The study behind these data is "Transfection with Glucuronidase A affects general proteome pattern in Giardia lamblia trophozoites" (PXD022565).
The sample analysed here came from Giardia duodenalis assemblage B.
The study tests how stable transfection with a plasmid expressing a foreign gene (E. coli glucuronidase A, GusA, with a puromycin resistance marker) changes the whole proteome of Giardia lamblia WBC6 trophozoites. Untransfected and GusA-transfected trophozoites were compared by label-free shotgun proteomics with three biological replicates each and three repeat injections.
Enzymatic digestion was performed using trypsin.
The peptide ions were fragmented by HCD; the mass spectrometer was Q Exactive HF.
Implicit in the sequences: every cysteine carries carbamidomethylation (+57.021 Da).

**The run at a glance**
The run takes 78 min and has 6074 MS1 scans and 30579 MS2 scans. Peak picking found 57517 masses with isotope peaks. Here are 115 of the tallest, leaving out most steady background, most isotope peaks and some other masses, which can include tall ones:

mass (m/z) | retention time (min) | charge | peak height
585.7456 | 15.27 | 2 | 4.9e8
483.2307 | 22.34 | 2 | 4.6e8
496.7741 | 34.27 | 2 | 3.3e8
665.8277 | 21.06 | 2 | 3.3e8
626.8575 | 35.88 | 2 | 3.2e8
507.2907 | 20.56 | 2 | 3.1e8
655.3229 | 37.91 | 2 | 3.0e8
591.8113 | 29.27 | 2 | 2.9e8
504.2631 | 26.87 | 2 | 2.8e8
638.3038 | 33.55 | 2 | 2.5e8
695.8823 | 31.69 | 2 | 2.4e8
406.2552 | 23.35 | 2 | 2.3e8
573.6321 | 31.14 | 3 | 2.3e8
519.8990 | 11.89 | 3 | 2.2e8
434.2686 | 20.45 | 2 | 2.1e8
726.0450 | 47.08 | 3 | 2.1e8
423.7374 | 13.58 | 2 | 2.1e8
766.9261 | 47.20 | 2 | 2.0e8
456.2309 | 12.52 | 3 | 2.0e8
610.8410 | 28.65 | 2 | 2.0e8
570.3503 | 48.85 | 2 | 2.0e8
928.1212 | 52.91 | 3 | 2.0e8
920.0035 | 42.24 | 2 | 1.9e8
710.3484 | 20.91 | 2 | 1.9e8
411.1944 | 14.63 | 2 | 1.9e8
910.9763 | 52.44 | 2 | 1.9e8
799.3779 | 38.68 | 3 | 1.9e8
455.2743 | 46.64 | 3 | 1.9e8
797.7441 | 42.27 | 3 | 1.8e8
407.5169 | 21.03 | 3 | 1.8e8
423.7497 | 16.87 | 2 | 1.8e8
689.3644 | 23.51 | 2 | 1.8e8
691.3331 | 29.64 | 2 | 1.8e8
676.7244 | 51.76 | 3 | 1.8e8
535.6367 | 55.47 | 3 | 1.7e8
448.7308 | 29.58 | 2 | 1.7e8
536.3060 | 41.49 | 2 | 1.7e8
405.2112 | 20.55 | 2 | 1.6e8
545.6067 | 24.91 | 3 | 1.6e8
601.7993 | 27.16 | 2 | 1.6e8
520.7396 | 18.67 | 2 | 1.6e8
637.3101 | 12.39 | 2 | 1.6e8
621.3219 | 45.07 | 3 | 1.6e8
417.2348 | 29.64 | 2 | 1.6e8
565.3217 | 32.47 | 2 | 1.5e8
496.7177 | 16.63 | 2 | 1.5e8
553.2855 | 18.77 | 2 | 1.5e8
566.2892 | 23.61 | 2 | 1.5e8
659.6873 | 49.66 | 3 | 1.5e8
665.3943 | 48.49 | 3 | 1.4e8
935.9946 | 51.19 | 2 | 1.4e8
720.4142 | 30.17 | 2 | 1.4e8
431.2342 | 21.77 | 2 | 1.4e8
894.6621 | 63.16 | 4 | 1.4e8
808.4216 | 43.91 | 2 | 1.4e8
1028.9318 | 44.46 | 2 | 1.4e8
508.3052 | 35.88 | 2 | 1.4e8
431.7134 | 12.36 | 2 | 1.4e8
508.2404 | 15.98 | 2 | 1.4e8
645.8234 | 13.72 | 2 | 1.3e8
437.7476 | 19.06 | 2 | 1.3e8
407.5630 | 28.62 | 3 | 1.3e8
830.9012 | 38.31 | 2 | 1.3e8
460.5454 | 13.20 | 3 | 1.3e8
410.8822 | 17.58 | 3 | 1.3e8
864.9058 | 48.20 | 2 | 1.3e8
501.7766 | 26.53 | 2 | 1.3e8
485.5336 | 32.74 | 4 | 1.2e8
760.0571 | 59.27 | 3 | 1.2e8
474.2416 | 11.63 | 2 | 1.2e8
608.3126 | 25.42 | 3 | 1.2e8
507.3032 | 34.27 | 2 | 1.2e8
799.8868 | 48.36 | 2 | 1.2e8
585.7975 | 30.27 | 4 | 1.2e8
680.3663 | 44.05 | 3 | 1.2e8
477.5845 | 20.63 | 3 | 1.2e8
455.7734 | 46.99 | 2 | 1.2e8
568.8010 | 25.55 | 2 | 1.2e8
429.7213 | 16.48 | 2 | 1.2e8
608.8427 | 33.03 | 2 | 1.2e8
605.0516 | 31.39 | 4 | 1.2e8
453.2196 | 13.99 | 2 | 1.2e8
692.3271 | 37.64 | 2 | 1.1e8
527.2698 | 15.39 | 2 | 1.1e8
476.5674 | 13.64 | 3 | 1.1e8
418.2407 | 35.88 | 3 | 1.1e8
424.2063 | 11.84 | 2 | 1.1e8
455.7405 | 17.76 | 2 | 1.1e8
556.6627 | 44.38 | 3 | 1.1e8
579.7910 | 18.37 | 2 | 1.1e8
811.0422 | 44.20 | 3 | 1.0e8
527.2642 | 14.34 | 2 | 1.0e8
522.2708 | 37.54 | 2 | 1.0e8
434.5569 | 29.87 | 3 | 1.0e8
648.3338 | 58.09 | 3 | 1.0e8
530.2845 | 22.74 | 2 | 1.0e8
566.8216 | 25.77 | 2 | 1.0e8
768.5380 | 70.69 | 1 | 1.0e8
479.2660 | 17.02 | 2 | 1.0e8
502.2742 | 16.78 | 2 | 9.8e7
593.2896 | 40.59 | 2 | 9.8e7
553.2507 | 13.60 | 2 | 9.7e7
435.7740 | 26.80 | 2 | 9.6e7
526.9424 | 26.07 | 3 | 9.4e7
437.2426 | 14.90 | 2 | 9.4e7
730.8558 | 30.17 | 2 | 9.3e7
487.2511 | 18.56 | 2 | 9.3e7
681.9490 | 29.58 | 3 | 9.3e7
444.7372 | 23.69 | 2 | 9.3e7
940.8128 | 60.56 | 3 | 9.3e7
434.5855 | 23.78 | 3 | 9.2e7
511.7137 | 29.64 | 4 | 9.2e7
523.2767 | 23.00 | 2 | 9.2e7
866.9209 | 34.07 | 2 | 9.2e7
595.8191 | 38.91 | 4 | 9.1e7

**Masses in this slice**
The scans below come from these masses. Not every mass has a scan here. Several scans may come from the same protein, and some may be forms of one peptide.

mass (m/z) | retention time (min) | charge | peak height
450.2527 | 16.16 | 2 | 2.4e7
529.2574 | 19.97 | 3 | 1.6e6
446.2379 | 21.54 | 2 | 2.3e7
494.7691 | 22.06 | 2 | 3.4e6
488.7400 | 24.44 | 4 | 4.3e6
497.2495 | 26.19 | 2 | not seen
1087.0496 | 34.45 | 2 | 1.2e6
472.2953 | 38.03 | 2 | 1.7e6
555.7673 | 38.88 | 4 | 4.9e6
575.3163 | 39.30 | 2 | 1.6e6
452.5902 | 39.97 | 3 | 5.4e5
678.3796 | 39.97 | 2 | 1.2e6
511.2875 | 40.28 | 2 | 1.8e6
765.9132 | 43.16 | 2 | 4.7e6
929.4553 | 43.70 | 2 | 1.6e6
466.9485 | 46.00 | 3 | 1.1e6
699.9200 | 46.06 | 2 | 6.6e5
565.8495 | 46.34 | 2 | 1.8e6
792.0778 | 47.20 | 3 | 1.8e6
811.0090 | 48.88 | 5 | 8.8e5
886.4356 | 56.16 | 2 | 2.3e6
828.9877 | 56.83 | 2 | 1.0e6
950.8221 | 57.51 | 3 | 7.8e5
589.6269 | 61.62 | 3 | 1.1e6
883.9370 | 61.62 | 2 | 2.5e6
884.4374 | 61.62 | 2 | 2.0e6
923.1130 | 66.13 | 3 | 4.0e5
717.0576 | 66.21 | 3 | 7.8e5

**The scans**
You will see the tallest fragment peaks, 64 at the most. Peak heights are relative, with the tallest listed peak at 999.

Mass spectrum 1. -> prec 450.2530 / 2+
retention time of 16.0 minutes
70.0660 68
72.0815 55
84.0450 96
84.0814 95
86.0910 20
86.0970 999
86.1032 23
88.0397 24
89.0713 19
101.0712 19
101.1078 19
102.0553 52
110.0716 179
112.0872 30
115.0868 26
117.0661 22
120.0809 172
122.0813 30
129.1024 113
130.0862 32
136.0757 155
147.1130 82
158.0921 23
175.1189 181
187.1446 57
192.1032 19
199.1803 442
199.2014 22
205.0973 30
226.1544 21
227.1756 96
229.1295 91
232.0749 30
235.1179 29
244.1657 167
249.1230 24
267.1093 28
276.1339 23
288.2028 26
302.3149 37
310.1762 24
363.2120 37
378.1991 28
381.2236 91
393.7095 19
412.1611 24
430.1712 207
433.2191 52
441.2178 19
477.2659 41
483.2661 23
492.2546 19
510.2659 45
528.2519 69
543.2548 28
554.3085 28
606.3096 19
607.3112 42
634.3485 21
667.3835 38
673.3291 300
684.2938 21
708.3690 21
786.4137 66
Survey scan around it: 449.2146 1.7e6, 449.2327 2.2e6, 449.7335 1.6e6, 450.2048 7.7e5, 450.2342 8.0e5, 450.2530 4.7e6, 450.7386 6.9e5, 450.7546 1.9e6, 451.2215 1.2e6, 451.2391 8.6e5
Matched peaks:
y1 +K	147.1130
y2 +P	244.1657
y3 +H	381.2236
y4 +E	510.2659
y5 +Y	673.3291
y6 +L	786.4137
y6(2+)	393.7095
b2 +LL	227.1756
y1-H2O	129.1024
y1-NH3	130.0862
y2-H2O	226.1544
y3-H2O	363.2120
y4-H2O	492.2546
a2	199.1803
int(HP)	235.1179
int(EH)	267.1093
int(YEH-H2O)	412.1611
int(YEH)	430.1712
int(LYEH)	543.2548
Imm-P	70.0660
Imm-E-H2O	84.0450
Imm-K-NH3	84.0814
Imm-L/I	86.0970
Imm-K	101.1078
Imm-E	102.0553
Imm-H	110.0716
Imm-Y	136.0757
Match: LLYEHPK
Estimated confidence: 0.99

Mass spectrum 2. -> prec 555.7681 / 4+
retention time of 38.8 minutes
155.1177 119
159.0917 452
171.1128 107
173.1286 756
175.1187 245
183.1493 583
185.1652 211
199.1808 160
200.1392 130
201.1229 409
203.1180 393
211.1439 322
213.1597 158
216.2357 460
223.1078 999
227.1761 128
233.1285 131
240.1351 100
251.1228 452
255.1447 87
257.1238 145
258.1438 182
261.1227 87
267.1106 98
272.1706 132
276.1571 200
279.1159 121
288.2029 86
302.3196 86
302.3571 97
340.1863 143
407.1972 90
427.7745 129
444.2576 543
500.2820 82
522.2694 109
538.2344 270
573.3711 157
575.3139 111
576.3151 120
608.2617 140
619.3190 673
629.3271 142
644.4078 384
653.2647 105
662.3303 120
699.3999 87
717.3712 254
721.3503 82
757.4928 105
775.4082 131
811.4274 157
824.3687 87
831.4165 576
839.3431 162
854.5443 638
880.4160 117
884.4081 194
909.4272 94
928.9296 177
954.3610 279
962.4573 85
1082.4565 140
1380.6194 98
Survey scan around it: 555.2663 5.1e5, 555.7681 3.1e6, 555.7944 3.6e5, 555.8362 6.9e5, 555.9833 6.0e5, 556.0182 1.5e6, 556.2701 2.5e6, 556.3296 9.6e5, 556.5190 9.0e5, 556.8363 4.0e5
Matched peaks:
y2 +EK	276.1571
y3 +M	407.1972
y4 +M	538.2344
y5 +D	653.2647
y6 +W	839.3431
y7 +D	954.3610
y8 +K	1082.4565
y11 +GQI	1380.6194
y14(2+) +IEH	880.4160
y15(2+) +P	928.9296
b2 +LS	201.1229
y2-H2O	258.1438
b13-H2O(2+)	775.4082
a2	173.1286
int(PIE)	340.1863
Imm-W	159.0917
Match: LSYPIEHGQIKDWDMMEK
Estimated confidence: 0.99

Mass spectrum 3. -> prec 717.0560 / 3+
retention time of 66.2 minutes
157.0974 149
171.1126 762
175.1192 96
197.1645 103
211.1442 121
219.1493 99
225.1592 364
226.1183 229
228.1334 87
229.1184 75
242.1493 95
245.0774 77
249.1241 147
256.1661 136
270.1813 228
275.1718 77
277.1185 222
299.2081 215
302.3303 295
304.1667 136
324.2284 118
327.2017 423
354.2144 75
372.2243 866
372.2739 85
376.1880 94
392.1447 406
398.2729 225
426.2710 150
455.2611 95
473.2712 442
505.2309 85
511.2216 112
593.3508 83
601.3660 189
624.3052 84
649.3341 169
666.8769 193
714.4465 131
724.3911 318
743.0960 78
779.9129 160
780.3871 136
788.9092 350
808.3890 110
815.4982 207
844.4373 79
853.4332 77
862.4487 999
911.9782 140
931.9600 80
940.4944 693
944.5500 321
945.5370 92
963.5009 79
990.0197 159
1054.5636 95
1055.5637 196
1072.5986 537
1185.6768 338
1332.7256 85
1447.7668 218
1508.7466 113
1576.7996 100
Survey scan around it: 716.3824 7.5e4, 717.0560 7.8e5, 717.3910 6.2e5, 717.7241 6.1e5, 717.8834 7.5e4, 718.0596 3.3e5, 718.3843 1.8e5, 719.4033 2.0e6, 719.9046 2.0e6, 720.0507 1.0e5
Matched peaks:
y2 +QK	275.1718
y3 +P	372.2243
y4 +T	473.2712
y5 +K	601.3660
y6 +L	714.4465
y7 +T	815.4982
y8 +E	944.5500
y9 +Q	1072.5986
y10 +L	1185.6768
y10(2+)	593.3508
y11(2+) +F	666.8769
y12 +D	1447.7668
y12(2+)	724.3911
y13 +E	1576.7996
y13(2+)	788.9092
y14(2+) +F	862.4487
y15(2+) +V	911.9782
y16(2+) +G	940.4944
y17(2+) +V	990.0197
b2 +GL	171.1126
b3 +V	270.1813
b4 +G	327.2017
b5 +V	426.2710
y3-H2O	354.2144
y4-H2O	455.2611
y4-H2O(2+)	228.1334
y9-NH3	1055.5637
y13-H2O(2+)	779.9129
y14-H2O(2+)	853.4332
a4	299.2081
a5	398.2729
int(VG)	157.0974
int(PQ)	226.1183
int(LQ)	242.1493
int(ED)	245.0774
int(FE-CO)	249.1241
int(VGV)	256.1661
int(FE)	277.1185
int(GVF)	304.1667
int(VFE)	376.1880
int(FED)	392.1447
int(EDFL)	505.2309
Match: GLVGVFEDFLQETLKTPQK
Estimated confidence: 0.99

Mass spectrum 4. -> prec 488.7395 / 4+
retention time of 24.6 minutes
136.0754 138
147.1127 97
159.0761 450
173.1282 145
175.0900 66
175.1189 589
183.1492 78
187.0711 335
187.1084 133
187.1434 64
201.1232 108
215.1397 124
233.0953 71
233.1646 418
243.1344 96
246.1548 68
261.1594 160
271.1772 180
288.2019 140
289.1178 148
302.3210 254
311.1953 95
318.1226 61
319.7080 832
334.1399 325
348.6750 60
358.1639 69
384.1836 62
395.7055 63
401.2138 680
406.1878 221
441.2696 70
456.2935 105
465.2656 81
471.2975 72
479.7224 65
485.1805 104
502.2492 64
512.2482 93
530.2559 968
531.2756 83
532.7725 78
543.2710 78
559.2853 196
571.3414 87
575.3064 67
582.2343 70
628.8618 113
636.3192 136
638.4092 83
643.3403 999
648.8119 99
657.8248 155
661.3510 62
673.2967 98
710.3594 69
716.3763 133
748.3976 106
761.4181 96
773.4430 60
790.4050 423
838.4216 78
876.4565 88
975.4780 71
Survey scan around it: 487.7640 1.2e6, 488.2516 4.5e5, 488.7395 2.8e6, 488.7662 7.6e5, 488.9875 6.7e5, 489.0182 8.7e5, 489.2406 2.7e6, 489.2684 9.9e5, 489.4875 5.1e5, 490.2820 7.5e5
Matched peaks:
y1 +R	175.1189
y5	710.3594
y6 +Q	838.4216
y7 +H	975.4780
y10(2+) +PAQ	636.3192
b4	485.1805
b5 +P	582.2343
y2-NH3	318.1226
Imm-Y	136.0754
Match: MHESPVPAQHQYVLCR
Estimated confidence: 0.90
Protein: Protein Translation Initiation Factor 2 subunit alpha (IF-2a) (QR46_1184, A0A132NXP7)

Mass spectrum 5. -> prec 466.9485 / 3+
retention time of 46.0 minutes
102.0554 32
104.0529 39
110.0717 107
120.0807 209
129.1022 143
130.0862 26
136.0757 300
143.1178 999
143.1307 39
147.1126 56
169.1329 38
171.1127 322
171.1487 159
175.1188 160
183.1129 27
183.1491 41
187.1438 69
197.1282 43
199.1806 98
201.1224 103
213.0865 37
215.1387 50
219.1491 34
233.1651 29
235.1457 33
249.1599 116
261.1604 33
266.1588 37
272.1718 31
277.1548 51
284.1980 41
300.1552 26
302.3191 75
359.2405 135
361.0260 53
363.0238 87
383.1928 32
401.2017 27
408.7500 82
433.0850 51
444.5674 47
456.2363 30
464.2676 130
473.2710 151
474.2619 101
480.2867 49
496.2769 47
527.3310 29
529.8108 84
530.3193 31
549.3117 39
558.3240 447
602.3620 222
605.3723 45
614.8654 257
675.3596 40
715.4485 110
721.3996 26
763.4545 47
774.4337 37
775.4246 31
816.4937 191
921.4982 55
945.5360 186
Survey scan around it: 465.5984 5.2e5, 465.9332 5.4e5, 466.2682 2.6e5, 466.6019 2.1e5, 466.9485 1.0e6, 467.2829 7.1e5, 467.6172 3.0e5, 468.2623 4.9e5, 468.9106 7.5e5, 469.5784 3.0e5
Matched peaks:
y1 +R	175.1188
y3 +AL	359.2405
y4 +D	474.2619
y5 +K	602.3620
y6 +I	715.4485
y7 +T	816.4937
y7(2+)	408.7500
y8 +E	945.5360
y8(2+)	473.2710
y9(2+) +I	529.8108
y10(2+) +G	558.3240
y11(2+) +L	614.8654
b2 +GI	171.1127
b3 +L	284.1980
y8-H2O(2+)	464.2676
a2	143.1178
int(TI-CO)	187.1438
int(TI-H2O)	197.1282
int(TI)	215.1387
int(GIE)	300.1552
int(GIET)	401.2017
Imm-E	102.0554
Match: GILGIETIKDALR
Estimated confidence: 0.99
Protein: Protein Translation Initiation Factor 2 subunit alpha (IF-2a) (QR46_1184, A0A132NXP7)

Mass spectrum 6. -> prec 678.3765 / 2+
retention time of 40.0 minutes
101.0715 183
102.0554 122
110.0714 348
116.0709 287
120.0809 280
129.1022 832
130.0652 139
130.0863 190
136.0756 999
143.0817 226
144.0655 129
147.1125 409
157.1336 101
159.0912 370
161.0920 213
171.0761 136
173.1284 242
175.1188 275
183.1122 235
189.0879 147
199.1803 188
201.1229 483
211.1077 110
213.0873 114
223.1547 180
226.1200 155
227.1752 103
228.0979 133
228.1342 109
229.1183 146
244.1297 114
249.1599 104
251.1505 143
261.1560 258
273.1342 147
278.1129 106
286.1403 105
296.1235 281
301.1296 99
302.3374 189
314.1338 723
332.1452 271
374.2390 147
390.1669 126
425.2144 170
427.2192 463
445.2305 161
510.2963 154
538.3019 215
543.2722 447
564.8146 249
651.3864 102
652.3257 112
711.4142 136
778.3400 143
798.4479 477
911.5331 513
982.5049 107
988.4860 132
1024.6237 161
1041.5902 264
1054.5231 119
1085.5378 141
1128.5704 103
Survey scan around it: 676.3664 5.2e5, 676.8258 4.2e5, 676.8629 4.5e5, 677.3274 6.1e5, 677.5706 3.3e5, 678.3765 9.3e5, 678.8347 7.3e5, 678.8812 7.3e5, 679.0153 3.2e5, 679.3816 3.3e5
Matched peaks:
y1 +K	147.1125
y2 +N	261.1560
y3 +L	374.2390
y6 +SHI	711.4142
y7 +S	798.4479
y8 +L	911.5331
y9 +L	1024.6237
b1 +(ac)-T	144.0655
b3 +ST	332.1452
b4 +L	445.2305
y1-H2O	129.1022
y1-NH3	130.0863
y2-NH3	244.1297
b2-H2O	213.0873
b3-H2O	314.1338
b4-H2O	427.2192
a1	116.0709
int(LSSH)	425.2144
Imm-H	110.0714
Match: (ac)-TSTLLSSHILNK
Estimated confidence: 0.90

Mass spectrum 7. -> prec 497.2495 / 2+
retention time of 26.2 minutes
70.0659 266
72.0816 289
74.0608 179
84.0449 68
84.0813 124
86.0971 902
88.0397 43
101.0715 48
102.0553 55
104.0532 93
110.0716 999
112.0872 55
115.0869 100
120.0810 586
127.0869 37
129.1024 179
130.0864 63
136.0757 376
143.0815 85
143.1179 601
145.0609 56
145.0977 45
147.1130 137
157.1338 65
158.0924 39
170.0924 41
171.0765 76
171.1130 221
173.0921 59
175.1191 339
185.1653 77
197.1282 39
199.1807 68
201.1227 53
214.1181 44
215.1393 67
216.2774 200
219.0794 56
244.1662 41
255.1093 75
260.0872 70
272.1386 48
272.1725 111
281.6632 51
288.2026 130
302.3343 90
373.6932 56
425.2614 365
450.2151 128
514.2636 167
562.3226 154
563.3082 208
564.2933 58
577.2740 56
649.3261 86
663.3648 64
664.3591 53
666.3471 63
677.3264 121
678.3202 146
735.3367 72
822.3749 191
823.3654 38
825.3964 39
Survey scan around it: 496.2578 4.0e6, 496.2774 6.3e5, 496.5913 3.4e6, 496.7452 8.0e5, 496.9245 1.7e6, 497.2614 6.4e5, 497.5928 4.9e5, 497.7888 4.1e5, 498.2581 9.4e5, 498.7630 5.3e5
Matched peaks:
y1 +R	175.1191
y4 +GSM	450.2151
y5 +L	563.3082
y6 +D	678.3202
y7 +G	735.3367
y8 +S	822.3749
b2 +GL	171.1130
y1-NH3	158.0924
a2	143.1179
int(SGD)	260.0872
Imm-L/I	86.0971
Imm-D	88.0397
Imm-M	104.0532
Imm-R-NH3	112.0872
Match: GLSGDLGSMR isolated at M+1
Estimated confidence: 0.99

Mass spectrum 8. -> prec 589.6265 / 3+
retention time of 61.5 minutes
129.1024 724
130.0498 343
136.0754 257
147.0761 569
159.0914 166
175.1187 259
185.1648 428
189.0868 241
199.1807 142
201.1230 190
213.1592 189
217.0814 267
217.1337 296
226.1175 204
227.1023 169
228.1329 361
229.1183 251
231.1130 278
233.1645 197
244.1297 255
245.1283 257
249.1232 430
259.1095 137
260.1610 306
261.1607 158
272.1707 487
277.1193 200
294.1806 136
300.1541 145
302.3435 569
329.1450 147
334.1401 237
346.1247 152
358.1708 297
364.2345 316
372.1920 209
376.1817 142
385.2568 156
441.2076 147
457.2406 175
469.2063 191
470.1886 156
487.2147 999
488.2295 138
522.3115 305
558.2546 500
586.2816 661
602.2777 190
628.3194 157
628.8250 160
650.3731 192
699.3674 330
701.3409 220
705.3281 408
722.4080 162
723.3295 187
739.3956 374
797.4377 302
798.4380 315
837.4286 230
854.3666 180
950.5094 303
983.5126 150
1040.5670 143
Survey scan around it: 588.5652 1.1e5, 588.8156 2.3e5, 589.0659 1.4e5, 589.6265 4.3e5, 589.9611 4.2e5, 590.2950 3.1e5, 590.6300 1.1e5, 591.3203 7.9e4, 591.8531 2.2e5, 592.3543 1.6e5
Matched peaks:
y4	488.2295
y5 +N	602.2777
y6 +V	701.3409
y8(2+) +VL	457.2406
b2 +EF	277.1193
b6	723.3295
b7 +M	854.3666
y2-H2O	227.1023
b2-H2O	259.1095
b3-H2O	372.1920
b4-H2O	487.2147
b5-H2O	558.2546
b6-H2O	705.3281
a2	249.1232
int(LDA)	300.1541
int(VND)	329.1450
int(DAF)	334.1401
int(NDK)	358.1708
int(FLD)	376.1817
Match: EFLDAFMVLVNDKEP
Estimated confidence: 0.90

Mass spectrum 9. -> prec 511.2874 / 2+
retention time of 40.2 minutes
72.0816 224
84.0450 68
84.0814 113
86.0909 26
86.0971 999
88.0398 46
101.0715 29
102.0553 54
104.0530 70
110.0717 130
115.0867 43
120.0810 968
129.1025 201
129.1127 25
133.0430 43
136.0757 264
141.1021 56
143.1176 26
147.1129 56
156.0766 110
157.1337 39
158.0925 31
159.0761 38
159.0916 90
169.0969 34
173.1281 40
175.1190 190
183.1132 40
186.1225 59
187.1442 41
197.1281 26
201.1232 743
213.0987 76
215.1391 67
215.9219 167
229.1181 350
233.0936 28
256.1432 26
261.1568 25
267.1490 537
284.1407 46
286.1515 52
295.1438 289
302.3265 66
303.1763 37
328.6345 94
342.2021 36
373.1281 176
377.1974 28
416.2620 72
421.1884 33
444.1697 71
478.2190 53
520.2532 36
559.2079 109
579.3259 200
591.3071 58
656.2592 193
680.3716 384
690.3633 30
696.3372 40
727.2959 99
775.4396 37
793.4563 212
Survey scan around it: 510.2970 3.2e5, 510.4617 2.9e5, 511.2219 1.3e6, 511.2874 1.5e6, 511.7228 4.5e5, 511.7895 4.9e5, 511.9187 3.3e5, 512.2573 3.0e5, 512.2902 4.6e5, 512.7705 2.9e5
Matched peaks:
y1 +R	175.1190
y2 +Q	303.1763
y3 +I	416.2620
y4 +Y	579.3259
y5 +T	680.3716
y6 +L	793.4563
b2 +DL	229.1181
b3 +L	342.2021
y1-NH3	158.0925
y2-NH3	286.1515
y6-H2O	775.4396
a1	88.0398
a2	201.1232
int(LT-CO)	187.1442
int(LT-H2O)	197.1281
int(LT)	215.1391
Imm-Q-NH3	84.0450
Imm-L/I	86.0971
Imm-Q	101.0715
Imm-R	129.1127
Imm-Y	136.0757
Match: DLLTYIQR
Estimated confidence: 0.99

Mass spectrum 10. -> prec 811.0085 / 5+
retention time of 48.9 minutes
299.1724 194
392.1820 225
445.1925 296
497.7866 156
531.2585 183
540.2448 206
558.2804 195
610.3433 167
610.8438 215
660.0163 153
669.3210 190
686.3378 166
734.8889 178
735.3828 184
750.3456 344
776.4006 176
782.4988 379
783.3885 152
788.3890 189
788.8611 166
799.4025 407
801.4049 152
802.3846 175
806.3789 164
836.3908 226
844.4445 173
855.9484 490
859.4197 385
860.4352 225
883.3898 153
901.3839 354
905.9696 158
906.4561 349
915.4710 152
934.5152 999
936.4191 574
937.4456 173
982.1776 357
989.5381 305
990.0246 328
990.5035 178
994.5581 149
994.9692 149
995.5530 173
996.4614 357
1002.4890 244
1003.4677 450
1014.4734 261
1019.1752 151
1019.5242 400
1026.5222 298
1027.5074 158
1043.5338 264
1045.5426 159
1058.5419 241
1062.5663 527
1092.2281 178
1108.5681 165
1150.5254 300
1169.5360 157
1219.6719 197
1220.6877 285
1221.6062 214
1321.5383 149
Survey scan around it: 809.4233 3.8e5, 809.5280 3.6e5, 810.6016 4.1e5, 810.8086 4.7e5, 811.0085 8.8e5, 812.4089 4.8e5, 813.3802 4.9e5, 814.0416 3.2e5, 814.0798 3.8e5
Matched peaks:
y6	776.4006
y12(2+)	734.8889
y13(2+) +E	799.4025
y14(2+) +I	855.9484
y17(2+) +PAV	989.5381
y17(3+)	660.0163
y26(3+)	982.1776
y33(3+)	1221.6062
b20-H2O(2+)	1027.5074
Match: TTALTAGCTVEPVSHICSVSPAVIENNTLHLTSHLYR isolated at M+2
Estimated confidence: 0.60

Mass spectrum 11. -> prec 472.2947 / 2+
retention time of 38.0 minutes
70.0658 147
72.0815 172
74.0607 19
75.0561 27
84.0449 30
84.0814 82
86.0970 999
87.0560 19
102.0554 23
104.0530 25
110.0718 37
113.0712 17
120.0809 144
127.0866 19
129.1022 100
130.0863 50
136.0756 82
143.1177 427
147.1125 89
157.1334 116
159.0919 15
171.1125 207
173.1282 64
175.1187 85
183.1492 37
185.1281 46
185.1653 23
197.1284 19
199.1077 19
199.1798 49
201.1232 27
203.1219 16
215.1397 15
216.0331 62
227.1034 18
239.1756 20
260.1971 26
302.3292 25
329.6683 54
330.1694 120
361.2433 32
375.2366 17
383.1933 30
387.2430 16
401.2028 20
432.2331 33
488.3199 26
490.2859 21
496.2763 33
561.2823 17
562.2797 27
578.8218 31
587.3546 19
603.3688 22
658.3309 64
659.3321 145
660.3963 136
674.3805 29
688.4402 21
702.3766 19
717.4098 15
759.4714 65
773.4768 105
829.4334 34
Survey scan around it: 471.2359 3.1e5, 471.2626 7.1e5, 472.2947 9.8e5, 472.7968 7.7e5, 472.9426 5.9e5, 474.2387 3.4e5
Compared with scan 5, this peptide measures about 455.25 Da lighter. The peaks in common include scan 5's b2. Shifted by that mass, divided by the ion's charge: scan 5's y5 to 147.1125 (y1 here), y6 to 260.1971 (y2 here), y7 to 361.2433 (y3 here), y8 to 490.2859 (y4 here), y11(2+) to 387.2430 (y7(2+) here).
Matched peaks:
y1 +K	147.1125
y2 +I	260.1971
y3 +T	361.2433
y4 +E	490.2859
y5 +I	603.3688
y6 +G	660.3963
y7 +L	773.4768
y7(2+)	387.2430
b2 +GI	171.1125
y1-H2O	129.1022
y1-NH3	130.0863
a2	143.1177
int(TI-H2O)	197.1284
int(TI)	215.1397
int(GIET)	401.2028
Imm-T	74.0607
Imm-E-H2O	84.0449
Imm-K-NH3	84.0814
Imm-L/I	86.0970
Imm-E	102.0554
Match: GILGIETIK
Estimated confidence: 0.99
Protein: Protein Translation Initiation Factor 2 subunit alpha (IF-2a) (QR46_1184, A0A132NXP7)

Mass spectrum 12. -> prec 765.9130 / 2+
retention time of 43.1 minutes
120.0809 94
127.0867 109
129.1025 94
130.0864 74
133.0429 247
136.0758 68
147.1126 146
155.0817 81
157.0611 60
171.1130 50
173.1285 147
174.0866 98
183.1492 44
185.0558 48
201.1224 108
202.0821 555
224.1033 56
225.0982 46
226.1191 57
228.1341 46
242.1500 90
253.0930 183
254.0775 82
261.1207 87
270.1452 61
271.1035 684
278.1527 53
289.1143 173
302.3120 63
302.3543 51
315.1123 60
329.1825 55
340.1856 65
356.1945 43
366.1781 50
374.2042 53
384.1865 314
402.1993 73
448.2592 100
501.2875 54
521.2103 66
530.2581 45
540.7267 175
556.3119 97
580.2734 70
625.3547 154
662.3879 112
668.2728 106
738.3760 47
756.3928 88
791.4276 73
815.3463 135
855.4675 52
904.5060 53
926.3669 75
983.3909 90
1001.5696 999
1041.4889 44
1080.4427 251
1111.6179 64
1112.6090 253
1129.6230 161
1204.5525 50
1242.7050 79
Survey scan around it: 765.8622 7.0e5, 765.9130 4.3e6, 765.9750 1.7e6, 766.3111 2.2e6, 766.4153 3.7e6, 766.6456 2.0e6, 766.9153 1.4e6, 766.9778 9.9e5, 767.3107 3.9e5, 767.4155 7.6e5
Matched peaks:
y1 +K	147.1126
y4 +AMV	448.2592
y6 +TL	662.3879
y7 +E	791.4276
y8 +I	904.5060
y9 +P	1001.5696
y9(2+)	501.2875
y10 +Q	1129.6230
y11 +I	1242.7050
b2 +NS	202.0821
b3 +S	289.1143
b4 +I	402.1993
b5 +Q	530.2581
y1-H2O	129.1025
y1-NH3	130.0864
y10-H2O	1111.6179
y10-NH3	1112.6090
y10-H2O(2+)	556.3119
b2-NH3	185.0558
b3-H2O	271.1035
b4-H2O	384.1865
a2	174.0866
a3	261.1207
a4	374.2042
int(SI-CO)	173.1285
int(SI)	201.1224
int(QP)	226.1191
int(IQ)	242.1500
int(SIQ)	329.1825
int(PIE)	340.1856
int(PIETLA)	625.3547
Match: NSSIQPIETLAMVK
Estimated confidence: 0.99
Likely also present: FPYMEFPGSCPGCGESNTMK, charge 3, m/z 765.98; its peaks: y2 278.1527, y5 580.2734, b5 668.2728, b6 815.3463, y8 926.3669, y9 983.3909, y10 1080.4427

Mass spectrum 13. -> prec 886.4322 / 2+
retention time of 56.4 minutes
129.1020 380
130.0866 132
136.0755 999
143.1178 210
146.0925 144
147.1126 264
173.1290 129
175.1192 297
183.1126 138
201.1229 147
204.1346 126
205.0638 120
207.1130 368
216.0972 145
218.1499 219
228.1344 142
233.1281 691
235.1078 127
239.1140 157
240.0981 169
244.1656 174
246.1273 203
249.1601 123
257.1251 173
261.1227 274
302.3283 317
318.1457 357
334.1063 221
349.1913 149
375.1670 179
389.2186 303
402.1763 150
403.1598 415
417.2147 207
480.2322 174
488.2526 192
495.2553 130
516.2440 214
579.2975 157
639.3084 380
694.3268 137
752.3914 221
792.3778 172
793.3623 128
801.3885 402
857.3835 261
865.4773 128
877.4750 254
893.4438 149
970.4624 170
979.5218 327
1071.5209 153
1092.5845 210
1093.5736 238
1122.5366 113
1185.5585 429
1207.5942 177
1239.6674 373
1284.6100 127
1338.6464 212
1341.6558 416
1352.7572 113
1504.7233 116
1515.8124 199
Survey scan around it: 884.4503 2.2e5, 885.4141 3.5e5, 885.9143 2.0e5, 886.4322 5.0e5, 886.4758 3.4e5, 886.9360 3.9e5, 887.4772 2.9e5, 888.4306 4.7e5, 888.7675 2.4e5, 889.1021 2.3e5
Matched peaks:
y1 +K	147.1126
y2 +A	218.1499
y3 +M	349.1913
y4 +M	480.2322
y5 +V	579.2975
y6 +D	694.3268
y7 +Y	857.3835
y8 +L	970.4624
y9 +T	1071.5209
y10 +N	1185.5585
y11 +V	1284.6100
y12 +G	1341.6558
y13 +Y	1504.7233
y14(2+) +P	801.3885
b5	488.2526
y1-H2O	129.1020
y1-NH3	130.0866
y2-NH3	201.1229
y14-H2O(2+)	792.3778
a2	143.1178
int(PYG)	318.1457
int(PYGV)	417.2147
Imm-Y	136.0755
Match: GLPYGVNTLYDVMMAK
Estimated confidence: 0.70
Not ruled out: GIPYGVNTLYDVMMAK (confidence 0.20)
These differ only by I and L, which have the same mass.

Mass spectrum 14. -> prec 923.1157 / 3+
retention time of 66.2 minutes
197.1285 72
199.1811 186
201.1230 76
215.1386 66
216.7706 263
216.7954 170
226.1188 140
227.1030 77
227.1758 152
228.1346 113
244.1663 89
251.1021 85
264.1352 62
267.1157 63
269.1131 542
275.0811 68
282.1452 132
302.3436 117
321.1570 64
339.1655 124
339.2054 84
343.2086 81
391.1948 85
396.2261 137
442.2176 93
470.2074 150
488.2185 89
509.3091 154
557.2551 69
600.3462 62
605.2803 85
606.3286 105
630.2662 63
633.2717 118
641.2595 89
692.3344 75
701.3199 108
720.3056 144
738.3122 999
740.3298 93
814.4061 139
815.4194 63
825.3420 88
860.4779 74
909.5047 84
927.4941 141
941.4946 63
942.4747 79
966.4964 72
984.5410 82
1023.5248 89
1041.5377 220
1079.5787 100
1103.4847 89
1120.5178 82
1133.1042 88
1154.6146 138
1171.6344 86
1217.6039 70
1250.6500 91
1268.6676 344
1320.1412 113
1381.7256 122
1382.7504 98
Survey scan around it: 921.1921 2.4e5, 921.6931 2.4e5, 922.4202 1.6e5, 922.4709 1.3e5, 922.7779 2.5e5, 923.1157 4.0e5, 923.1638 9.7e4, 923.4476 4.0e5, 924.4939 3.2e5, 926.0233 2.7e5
Matched peaks:
y2 +YS	269.1131
y6	641.2595
y7 +P	738.3122
y8 +S	825.3420
b4	396.2261
b5 +L	509.3091
b8 +SSM	814.4061
b9 +L	927.4941
b11 +GG	1041.5377
b12 +L	1154.6146
b14 +GG	1268.6676
y2-H2O	251.1021
y7-H2O	720.3056
b10-H2O	966.4964
b11-H2O	1023.5248
b14-H2O	1250.6500
int(LS)	201.1230
int(PQ)	226.1188
int(LGG)	228.1346
int(SPP-H2O)	264.1352
int(SPP)	282.1452
int(PPSG)	339.1655
int(PPSGM)	470.2074
int(PPSGMY)	633.2717
Match: LGPQLSSMLGGLGGLFGGGGANSPPSGMYS isolated at M+1
Estimated confidence: 0.90

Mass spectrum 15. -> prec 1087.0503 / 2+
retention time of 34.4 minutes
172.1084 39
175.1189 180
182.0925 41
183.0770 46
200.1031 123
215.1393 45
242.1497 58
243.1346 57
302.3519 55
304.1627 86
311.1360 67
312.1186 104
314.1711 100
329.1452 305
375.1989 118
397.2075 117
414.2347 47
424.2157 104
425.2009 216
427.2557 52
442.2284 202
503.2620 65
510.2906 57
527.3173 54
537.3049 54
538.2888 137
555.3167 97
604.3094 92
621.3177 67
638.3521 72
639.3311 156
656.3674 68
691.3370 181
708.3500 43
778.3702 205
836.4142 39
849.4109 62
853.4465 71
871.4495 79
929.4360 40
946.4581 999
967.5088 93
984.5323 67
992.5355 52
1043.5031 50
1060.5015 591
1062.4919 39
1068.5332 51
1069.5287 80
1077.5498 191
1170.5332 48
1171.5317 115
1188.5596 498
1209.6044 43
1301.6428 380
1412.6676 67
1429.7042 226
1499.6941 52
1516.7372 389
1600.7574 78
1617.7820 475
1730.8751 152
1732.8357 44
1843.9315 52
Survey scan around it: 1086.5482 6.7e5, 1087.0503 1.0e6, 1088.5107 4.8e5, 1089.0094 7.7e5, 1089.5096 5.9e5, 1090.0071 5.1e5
Matched peaks:
y1 +R	175.1189
y2 +E	304.1627
y3 +A	375.1989
y4 +Q	503.2620
y5 +T	604.3094
y6 +S	691.3370
y7 +S	778.3702
y8 +A	849.4109
y9 +P	946.4581
y10 +N	1060.5015
y11 +Q	1188.5596
y12 +L	1301.6428
y13 +Q	1429.7042
y14 +S	1516.7372
y15 +T	1617.7820
y16 +L	1730.8751
b2 +QA	200.1031
b3 +E	329.1452
b4 +L	442.2284
b5 +L	555.3167
b6 +T	656.3674
b8 +SQ	871.4495
b9 +L	984.5323
y9-NH3	929.4360
y11-NH3	1171.5317
y13-NH3	1412.6676
y15-NH3	1600.7574
b2-H2O	182.0925
b2-NH3	183.0770
b3-H2O	311.1360
b3-NH3	312.1186
b4-H2O	424.2157
b4-NH3	425.2009
b5-H2O	537.3049
b5-NH3	538.2888
b6-H2O	638.3521
b6-NH3	639.3311
b8-H2O	853.4465
b9-NH3	967.5088
b11-NH3	1209.6044
a2	172.1084
a4	414.2347
a5	527.3173
prec-H2O(2+)	1077.5498
int(LT)	215.1393
int(QL)	242.1497
int(EL)	243.1346
int(AEL)	314.1711
int(AELL)	427.2557
Match: QAELLTSQLQNPASSTQAER isolated at M+1
Estimated confidence: 0.99

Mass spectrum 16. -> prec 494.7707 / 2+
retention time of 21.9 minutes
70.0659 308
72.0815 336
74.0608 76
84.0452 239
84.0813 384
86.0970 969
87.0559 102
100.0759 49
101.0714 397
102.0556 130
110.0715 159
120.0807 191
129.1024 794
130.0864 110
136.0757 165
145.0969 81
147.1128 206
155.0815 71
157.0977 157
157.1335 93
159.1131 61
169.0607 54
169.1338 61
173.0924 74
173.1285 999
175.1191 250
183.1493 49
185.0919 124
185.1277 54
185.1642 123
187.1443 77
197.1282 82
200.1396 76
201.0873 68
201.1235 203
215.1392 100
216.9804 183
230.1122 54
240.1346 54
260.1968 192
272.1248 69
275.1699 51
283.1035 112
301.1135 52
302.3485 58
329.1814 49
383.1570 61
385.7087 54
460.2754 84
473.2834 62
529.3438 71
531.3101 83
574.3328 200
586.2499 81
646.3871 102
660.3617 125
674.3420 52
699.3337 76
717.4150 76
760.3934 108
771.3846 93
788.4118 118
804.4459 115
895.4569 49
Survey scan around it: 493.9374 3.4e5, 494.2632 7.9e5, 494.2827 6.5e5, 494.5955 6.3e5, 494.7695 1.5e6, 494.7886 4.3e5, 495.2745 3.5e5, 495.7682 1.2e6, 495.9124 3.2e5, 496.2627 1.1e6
Matched peaks:
y1 +K	147.1128
y2 +L	260.1968
y4 +AE	460.2754
y5 +A	531.3101
y6 +E	660.3617
y7 +Q	788.4118
b2 +SL	201.1235
b3 +Q	329.1814
y1-H2O	129.1024
y1-NH3	130.0864
y7-NH3	771.3846
y7-H2O(2+)	385.7087
a2	173.1285
int(EAA)	272.1248
Imm-E-H2O	84.0452
Imm-K-NH3	84.0813
Imm-L/I	86.0970
Imm-Q	101.0714
Imm-E	102.0556
Match: SLQEAAELK
Estimated confidence: 0.99

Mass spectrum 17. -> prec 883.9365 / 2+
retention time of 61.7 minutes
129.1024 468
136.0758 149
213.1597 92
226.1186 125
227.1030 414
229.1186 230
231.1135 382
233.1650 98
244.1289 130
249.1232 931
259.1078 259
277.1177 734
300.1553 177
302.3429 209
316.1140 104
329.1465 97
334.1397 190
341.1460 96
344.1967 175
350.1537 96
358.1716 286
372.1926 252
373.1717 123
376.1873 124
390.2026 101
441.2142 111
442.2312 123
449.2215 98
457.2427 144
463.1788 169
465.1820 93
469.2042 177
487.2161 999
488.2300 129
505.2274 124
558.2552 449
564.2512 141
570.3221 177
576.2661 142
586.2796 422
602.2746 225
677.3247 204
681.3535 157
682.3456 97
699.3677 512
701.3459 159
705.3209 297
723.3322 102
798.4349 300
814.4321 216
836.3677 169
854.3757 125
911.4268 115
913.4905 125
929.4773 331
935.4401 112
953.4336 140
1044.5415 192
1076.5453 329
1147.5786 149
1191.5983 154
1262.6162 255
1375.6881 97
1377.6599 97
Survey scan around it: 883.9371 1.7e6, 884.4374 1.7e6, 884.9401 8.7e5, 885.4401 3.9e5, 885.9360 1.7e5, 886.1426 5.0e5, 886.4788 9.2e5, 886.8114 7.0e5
Same neutral mass as scan 8, in a different charge state and at about the same time. Shared peaks include that scan's b2, b6, b7, y4, y5 and y6.
Matched peaks:
y4	488.2300
y5 +N	602.2746
y6 +V	701.3459
y7 +L	814.4321
y8 +V	913.4905
y9 +M	1044.5415
y10 +F	1191.5983
y12 +DA	1377.6599
b2 +EF	277.1177
b3 +L	390.2026
b4 +D	505.2274
b5 +A	576.2661
b6 +F	723.3322
b7 +M	854.3757
b8 +V	953.4336
y2-H2O	227.1030
b2-H2O	259.1078
b3-H2O	372.1926
b4-H2O	487.2161
b5-H2O	558.2552
b6-H2O	705.3209
b7-H2O	836.3677
b8-H2O	935.4401
b10-H2O	1147.5786
b11-NH3	1262.6162
a2	249.1232
int(VL)	213.1597
int(LD)	229.1186
int(MV)	231.1135
int(DK)	244.1289
int(LDA)	300.1553
int(VND)	329.1465
int(DAF)	334.1397
int(MVL)	344.1967
int(AFM)	350.1537
int(NDK)	358.1716
int(DKE)	373.1717
int(FLD)	376.1873
int(LVND)	442.2312
int(AFMV)	449.2215
int(DAFM)	465.1820
Match: EFLDAFMVLVNDKEP
Estimated confidence: 0.99

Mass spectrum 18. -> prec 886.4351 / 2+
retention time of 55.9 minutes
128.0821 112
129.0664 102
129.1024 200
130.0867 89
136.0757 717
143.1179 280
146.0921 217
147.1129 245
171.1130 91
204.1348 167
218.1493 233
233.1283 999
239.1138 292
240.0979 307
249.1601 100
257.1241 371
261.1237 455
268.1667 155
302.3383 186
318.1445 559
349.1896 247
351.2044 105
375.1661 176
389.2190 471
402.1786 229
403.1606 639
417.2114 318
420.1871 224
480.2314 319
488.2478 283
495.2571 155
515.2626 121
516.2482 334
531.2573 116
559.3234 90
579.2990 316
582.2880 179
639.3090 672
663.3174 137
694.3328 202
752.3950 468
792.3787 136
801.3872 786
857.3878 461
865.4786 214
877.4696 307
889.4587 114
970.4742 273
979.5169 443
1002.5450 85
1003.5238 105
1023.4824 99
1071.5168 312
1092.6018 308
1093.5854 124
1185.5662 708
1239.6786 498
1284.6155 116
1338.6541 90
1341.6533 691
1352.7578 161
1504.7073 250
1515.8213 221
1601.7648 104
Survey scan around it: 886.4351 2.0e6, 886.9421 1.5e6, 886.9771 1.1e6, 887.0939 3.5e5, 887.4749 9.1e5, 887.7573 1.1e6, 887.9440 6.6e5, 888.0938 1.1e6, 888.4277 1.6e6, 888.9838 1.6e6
Matched peaks:
y1 +K	147.1129
y2 +A	218.1493
y3 +M	349.1896
y4 +M	480.2314
y5 +V	579.2990
y6 +D	694.3328
y7 +Y	857.3878
y8 +L	970.4742
y9 +T	1071.5168
y10 +N	1185.5662
y11 +V	1284.6155
y12 +G	1341.6533
y13 +Y	1504.7073
y14 +P	1601.7648
y14(2+)	801.3872
b2 +GL	171.1130
b3 +P	268.1667
b5 +YG	488.2478
y1-H2O	129.1024
y1-NH3	130.0867
y14-H2O(2+)	792.3787
a2	143.1179
int(PYG)	318.1445
int(PYGV)	417.2114
int(PYGVN)	531.2573
Imm-Y	136.0757
Match: GLPYGVNTLYDVMMAK
Estimated confidence: 0.70
Not ruled out: GIPYGVNTLYDVMMAK (confidence 0.20)
These differ only by I and L, which have the same mass.

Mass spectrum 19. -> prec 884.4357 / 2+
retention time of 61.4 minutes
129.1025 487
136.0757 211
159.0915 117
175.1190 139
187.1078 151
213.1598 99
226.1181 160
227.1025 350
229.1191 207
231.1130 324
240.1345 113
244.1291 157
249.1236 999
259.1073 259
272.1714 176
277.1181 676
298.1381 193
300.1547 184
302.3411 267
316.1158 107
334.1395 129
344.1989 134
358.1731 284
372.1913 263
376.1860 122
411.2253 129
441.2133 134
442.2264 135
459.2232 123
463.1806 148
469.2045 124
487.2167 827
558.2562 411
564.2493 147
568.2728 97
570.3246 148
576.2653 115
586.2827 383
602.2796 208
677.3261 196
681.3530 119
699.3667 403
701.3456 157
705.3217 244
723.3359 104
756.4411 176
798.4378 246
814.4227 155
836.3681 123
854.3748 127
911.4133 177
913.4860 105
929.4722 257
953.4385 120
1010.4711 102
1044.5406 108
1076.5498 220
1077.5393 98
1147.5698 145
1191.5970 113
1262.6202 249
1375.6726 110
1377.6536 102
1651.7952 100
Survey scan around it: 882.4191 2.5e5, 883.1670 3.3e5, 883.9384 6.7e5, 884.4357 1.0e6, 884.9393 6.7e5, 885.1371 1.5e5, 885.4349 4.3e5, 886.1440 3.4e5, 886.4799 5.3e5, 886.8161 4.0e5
Matched peaks:
y5	602.2796
y6 +V	701.3456
y7 +L	814.4227
y8 +V	913.4860
y9 +M	1044.5406
y10 +F	1191.5970
y11 +A	1262.6202
y12 +D	1377.6536
b2 +EF	277.1181
b5 +LDA	576.2653
b6 +F	723.3359
b7 +M	854.3748
b8 +V	953.4385
b14	1651.7952
y2-H2O	227.1025
b2-H2O	259.1073
b3-H2O	372.1913
b4-H2O	487.2167
b5-H2O	558.2562
b6-H2O	705.3217
b7-H2O	836.3681
b10-H2O	1147.5698
a2	249.1236
int(VL)	213.1598
int(LD)	229.1191
int(MV)	231.1130
int(DK)	244.1291
int(LDA)	300.1547
int(DAF)	334.1395
int(MVL)	344.1989
int(NDK)	358.1731
int(FLD)	376.1860
int(LVND)	442.2264
Match: EFLDAFMVLVNDKEP isolated at M+1
Estimated confidence: 0.99

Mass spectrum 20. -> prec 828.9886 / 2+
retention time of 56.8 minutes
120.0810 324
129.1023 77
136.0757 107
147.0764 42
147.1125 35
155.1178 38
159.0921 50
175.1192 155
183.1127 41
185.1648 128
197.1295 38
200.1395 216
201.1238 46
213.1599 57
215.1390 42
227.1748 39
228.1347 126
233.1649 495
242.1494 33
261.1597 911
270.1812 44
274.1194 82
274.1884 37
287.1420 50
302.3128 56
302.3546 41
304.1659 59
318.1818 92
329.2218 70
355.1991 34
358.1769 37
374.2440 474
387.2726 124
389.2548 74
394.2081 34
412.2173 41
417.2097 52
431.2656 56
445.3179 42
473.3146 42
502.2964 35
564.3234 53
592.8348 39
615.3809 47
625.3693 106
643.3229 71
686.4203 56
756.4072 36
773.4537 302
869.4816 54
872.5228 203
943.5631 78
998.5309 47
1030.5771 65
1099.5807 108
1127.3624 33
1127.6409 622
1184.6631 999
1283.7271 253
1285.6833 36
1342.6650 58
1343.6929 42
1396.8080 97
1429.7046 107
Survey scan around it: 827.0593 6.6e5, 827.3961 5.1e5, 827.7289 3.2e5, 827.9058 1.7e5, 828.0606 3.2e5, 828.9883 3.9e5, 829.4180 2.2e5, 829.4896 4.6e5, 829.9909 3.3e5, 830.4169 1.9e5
Matched peaks:
y1 +R	175.1192
y2 +V	274.1884
y3 +I	387.2726
y4 +D	502.2964
y5 +L	615.3809
y6 +A	686.4203
y7 +S	773.4537
y8 +V	872.5228
y9 +A	943.5631
y10 +S	1030.5771
y11 +P	1127.6409
y11(2+)	564.3234
y12 +G	1184.6631
y12(2+)	592.8348
y13 +V	1283.7271
y14 +L	1396.8080
b2 +FI	261.1597
b3 +L	374.2440
b4 +V	473.3146
a2	233.1649
a4	445.3179
int(LV-CO)	185.1648
int(LV)	213.1599
int(IL)	227.1748
int(LVG)	270.1812
int(PSAV)	355.1991
Imm-F	120.0810
Match: FILVGPSAVSALDIVR
Estimated confidence: 0.99
Likely also present: NISGWTELIYAAYR, charge 2, m/z 828.92; its peaks: b2 228.1347, y5 643.3229, y6 756.4072, y7 869.4816, y8 998.5309, y9 1099.5807, y12 1429.7046

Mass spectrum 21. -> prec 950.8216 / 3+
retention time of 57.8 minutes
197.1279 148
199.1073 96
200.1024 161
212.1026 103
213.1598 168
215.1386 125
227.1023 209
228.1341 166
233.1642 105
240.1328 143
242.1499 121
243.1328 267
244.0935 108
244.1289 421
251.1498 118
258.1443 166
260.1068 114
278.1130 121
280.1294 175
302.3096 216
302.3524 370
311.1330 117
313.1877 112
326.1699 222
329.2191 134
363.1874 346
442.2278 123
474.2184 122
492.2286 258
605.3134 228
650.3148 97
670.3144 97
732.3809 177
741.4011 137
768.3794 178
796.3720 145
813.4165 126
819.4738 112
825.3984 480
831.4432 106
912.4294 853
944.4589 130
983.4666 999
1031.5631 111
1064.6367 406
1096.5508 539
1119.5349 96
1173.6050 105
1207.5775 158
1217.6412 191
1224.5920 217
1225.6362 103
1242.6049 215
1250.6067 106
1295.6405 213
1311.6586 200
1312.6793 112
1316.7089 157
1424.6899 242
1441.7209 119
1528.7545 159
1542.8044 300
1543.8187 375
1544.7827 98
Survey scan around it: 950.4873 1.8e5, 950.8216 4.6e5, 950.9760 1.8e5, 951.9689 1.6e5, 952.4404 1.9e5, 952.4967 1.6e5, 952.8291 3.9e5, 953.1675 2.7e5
Matched peaks:
y3 +SEK	363.1874
y4 +E	492.2286
y5 +L	605.3134
y6 +Y	768.3794
y7 +G	825.3984
y8 +S	912.4294
y9 +A	983.4666
y10 +L	1096.5508
y12 +AQ	1295.6405
y13 +E	1424.6899
b2 +EK	258.1443
y4-H2O	474.2184
y11-NH3	1207.5775
b2-H2O	240.1328
int(AQ)	200.1024
int(VL)	213.1598
int(EL-CO)	215.1386
int(NI)	228.1341
int(LQ)	242.1499
int(EL)	243.1328
int(EN)	244.0935
int(AQL)	313.1877
int(NIDV)	442.2278
Match: EKELLQENIDVLEAQLASGYLESEK isolated at M+2
Estimated confidence: 0.85
Not ruled out: EKELLQEN(deam)IDVLEAQLASGYLESEK isolated at M+1 (confidence 0.10)
A deamidated peptide is hard to tell from a heavier isotope of the unmodified one.
Protein: Chromosome segregation protein SMC (QR46_1833, A0A132NVN1)

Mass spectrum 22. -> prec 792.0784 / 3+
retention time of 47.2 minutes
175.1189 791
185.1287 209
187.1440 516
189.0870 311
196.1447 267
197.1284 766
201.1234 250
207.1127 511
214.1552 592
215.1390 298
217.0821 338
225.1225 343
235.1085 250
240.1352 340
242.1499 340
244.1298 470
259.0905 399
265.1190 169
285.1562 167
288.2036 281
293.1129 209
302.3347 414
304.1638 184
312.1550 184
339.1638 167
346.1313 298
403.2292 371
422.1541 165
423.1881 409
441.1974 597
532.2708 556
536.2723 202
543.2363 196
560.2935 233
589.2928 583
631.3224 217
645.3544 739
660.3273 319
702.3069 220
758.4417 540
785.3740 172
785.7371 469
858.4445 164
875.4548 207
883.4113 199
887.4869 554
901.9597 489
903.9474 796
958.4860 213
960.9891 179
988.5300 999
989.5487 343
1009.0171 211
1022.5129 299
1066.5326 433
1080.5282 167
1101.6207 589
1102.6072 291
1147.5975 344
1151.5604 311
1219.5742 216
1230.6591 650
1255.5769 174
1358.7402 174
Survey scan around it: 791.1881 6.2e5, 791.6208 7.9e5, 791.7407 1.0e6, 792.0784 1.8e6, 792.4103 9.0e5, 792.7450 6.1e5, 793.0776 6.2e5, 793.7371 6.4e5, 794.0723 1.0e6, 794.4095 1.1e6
Matched peaks:
y1 +R	175.1189
y2 +E	304.1638
y3 +V	403.2292
y4 +E	532.2708
y5 +L	645.3544
y6 +L	758.4417
y7 +E	887.4869
y8 +T	988.5300
y9 +L	1101.6207
y10 +E	1230.6591
y11 +K	1358.7402
y14(2+) +DQN	858.4445
y15(2+) +S	901.9597
y16(2+) +I	958.4860
y17(2+) +T	1009.0171
y18(2+) +D	1066.5326
b2 +QL	242.1499
b2-NH3	225.1225
b3-H2O	339.1638
b4-NH3	441.1974
b8-H2O	883.4113
b11-NH3	1255.5769
a2	214.1552
prec-H2O(3+)	785.7371
int(TI-CO)	187.1440
int(DT-CO)	189.0870
int(TI-H2O)	197.1284
int(IS)	201.1234
int(TI)	215.1390
int(DT)	217.0821
Match: QLDTISDQNKELTELLEVER isolated at M+1
Estimated confidence: 0.99
Protein: Chromosome segregation protein SMC (QR46_1833, A0A132NVN1)

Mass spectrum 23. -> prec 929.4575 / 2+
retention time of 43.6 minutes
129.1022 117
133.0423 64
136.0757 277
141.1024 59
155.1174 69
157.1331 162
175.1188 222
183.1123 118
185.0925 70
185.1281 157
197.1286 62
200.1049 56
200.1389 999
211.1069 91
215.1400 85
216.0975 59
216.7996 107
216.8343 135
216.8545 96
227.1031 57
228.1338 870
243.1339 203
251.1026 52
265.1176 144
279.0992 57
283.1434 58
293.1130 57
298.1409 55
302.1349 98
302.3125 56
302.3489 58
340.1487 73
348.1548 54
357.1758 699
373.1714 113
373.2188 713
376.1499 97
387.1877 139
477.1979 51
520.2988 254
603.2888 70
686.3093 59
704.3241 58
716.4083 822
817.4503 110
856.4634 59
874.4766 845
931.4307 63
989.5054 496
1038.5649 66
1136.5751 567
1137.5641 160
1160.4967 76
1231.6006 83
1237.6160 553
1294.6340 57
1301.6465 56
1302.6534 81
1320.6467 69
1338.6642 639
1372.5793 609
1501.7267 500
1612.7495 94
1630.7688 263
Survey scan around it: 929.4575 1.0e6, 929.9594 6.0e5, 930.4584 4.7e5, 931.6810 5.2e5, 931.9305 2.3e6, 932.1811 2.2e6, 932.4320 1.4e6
Matched peaks:
y1 +R	175.1188
y3 +PT	373.2188
y6 +PVF	716.4083
y7 +T	817.4503
y8 +G	874.4766
y9 +D	989.5054
y10 +F	1136.5751
y11 +T	1237.6160
y12 +T	1338.6642
y13 +Y	1501.7267
y14 +E	1630.7688
b2 +NI	228.1338
b3 +E	357.1758
y8-H2O	856.4634
y12-H2O	1320.6467
y14-H2O	1612.7495
b2-NH3	211.1069
b3-NH3	340.1487
b6-H2O	704.3241
a2	200.1389
int(PV)	197.1286
int(IE-CO)	215.1400
int(IE)	243.1339
int(YT)	265.1176
int(EY)	293.1130
Imm-Y	136.0757
Match: NIEYTTFDGTPVFPTR
Estimated confidence: 0.99
Likely also present: AISDVPDNDSYVEMFR, charge 2, m/z 929.42; its peaks: b2 185.1281, b4 387.1877, y7 931.4307, y9 1160.4967, y11 1372.5793

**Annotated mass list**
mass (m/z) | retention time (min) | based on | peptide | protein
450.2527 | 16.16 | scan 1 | LLYEHPK | -
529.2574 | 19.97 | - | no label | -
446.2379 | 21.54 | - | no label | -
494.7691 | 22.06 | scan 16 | SLQEAAELK | -
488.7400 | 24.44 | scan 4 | MHESPVPAQHQYVLCR | Protein Translation Initiation Factor 2 subunit alpha (IF-2a) (A0A132NXP7)
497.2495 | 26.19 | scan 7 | GLSGDLGSMR isolated at M+1 | -
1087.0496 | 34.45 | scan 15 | QAELLTSQLQNPASSTQAER isolated at M+1 | -
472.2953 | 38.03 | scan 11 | GILGIETIK | Protein Translation Initiation Factor 2 subunit alpha (IF-2a) (A0A132NXP7)
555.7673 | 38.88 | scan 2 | LSYPIEHGQIKDWDMMEK | -
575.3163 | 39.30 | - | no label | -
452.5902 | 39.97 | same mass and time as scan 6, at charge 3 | (ac)-TSTLLSSHILNK | -
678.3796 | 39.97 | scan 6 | (ac)-TSTLLSSHILNK | -
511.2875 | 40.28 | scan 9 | DLLTYIQR | -
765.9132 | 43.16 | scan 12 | NSSIQPIETLAMVK | -
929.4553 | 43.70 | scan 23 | NIEYTTFDGTPVFPTR | -
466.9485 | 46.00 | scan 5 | GILGIETIKDALR | Protein Translation Initiation Factor 2 subunit alpha (IF-2a) (A0A132NXP7)
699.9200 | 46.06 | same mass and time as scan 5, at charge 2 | GILGIETIKDALR | Protein Translation Initiation Factor 2 subunit alpha (IF-2a) (A0A132NXP7)
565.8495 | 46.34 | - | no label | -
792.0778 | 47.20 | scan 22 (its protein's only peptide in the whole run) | QLDTISDQNKELTELLEVER isolated at M+1 | Chromosome segregation protein SMC (A0A132NVN1) (rests on one peptide)
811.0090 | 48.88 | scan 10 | TTALTAGCTVEPVSHICSVSPAVIENNTLHLTSHLYR isolated at M+2 (uncertain) | -
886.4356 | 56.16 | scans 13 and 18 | GLPYGVNTLYDVMMAK (I or L uncertain) | -
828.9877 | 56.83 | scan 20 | FILVGPSAVSALDIVR | -
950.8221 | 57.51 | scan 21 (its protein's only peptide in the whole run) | EKELLQENIDVLEAQLASGYLESEK isolated at M+2 | Chromosome segregation protein SMC (A0A132NVN1) (rests on one peptide)
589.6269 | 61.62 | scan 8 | EFLDAFMVLVNDKEP | -
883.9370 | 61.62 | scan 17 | EFLDAFMVLVNDKEP | -
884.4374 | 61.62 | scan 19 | EFLDAFMVLVNDKEP isolated at M+1 | -
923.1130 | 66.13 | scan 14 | LGPQLSSMLGGLGGLFGGGGANSPPSGMYS isolated at M+1 | -
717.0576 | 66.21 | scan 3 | GLVGVFEDFLQETLKTPQK | -

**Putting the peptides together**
- Scans 4, 5 and 11: 3 peptides of Protein Translation Initiation Factor 2 subunit alpha (IF-2a) (QR46_1184, A0A132NXP7). These scans cover residues 12-27 and 236-248 of its 334 residues.
- Scans 21 and 22: 2 peptides of Chromosome segregation protein SMC (QR46_1833, A0A132NVN1). These scans cover residues 379-398 and 472-496 of its 679 residues.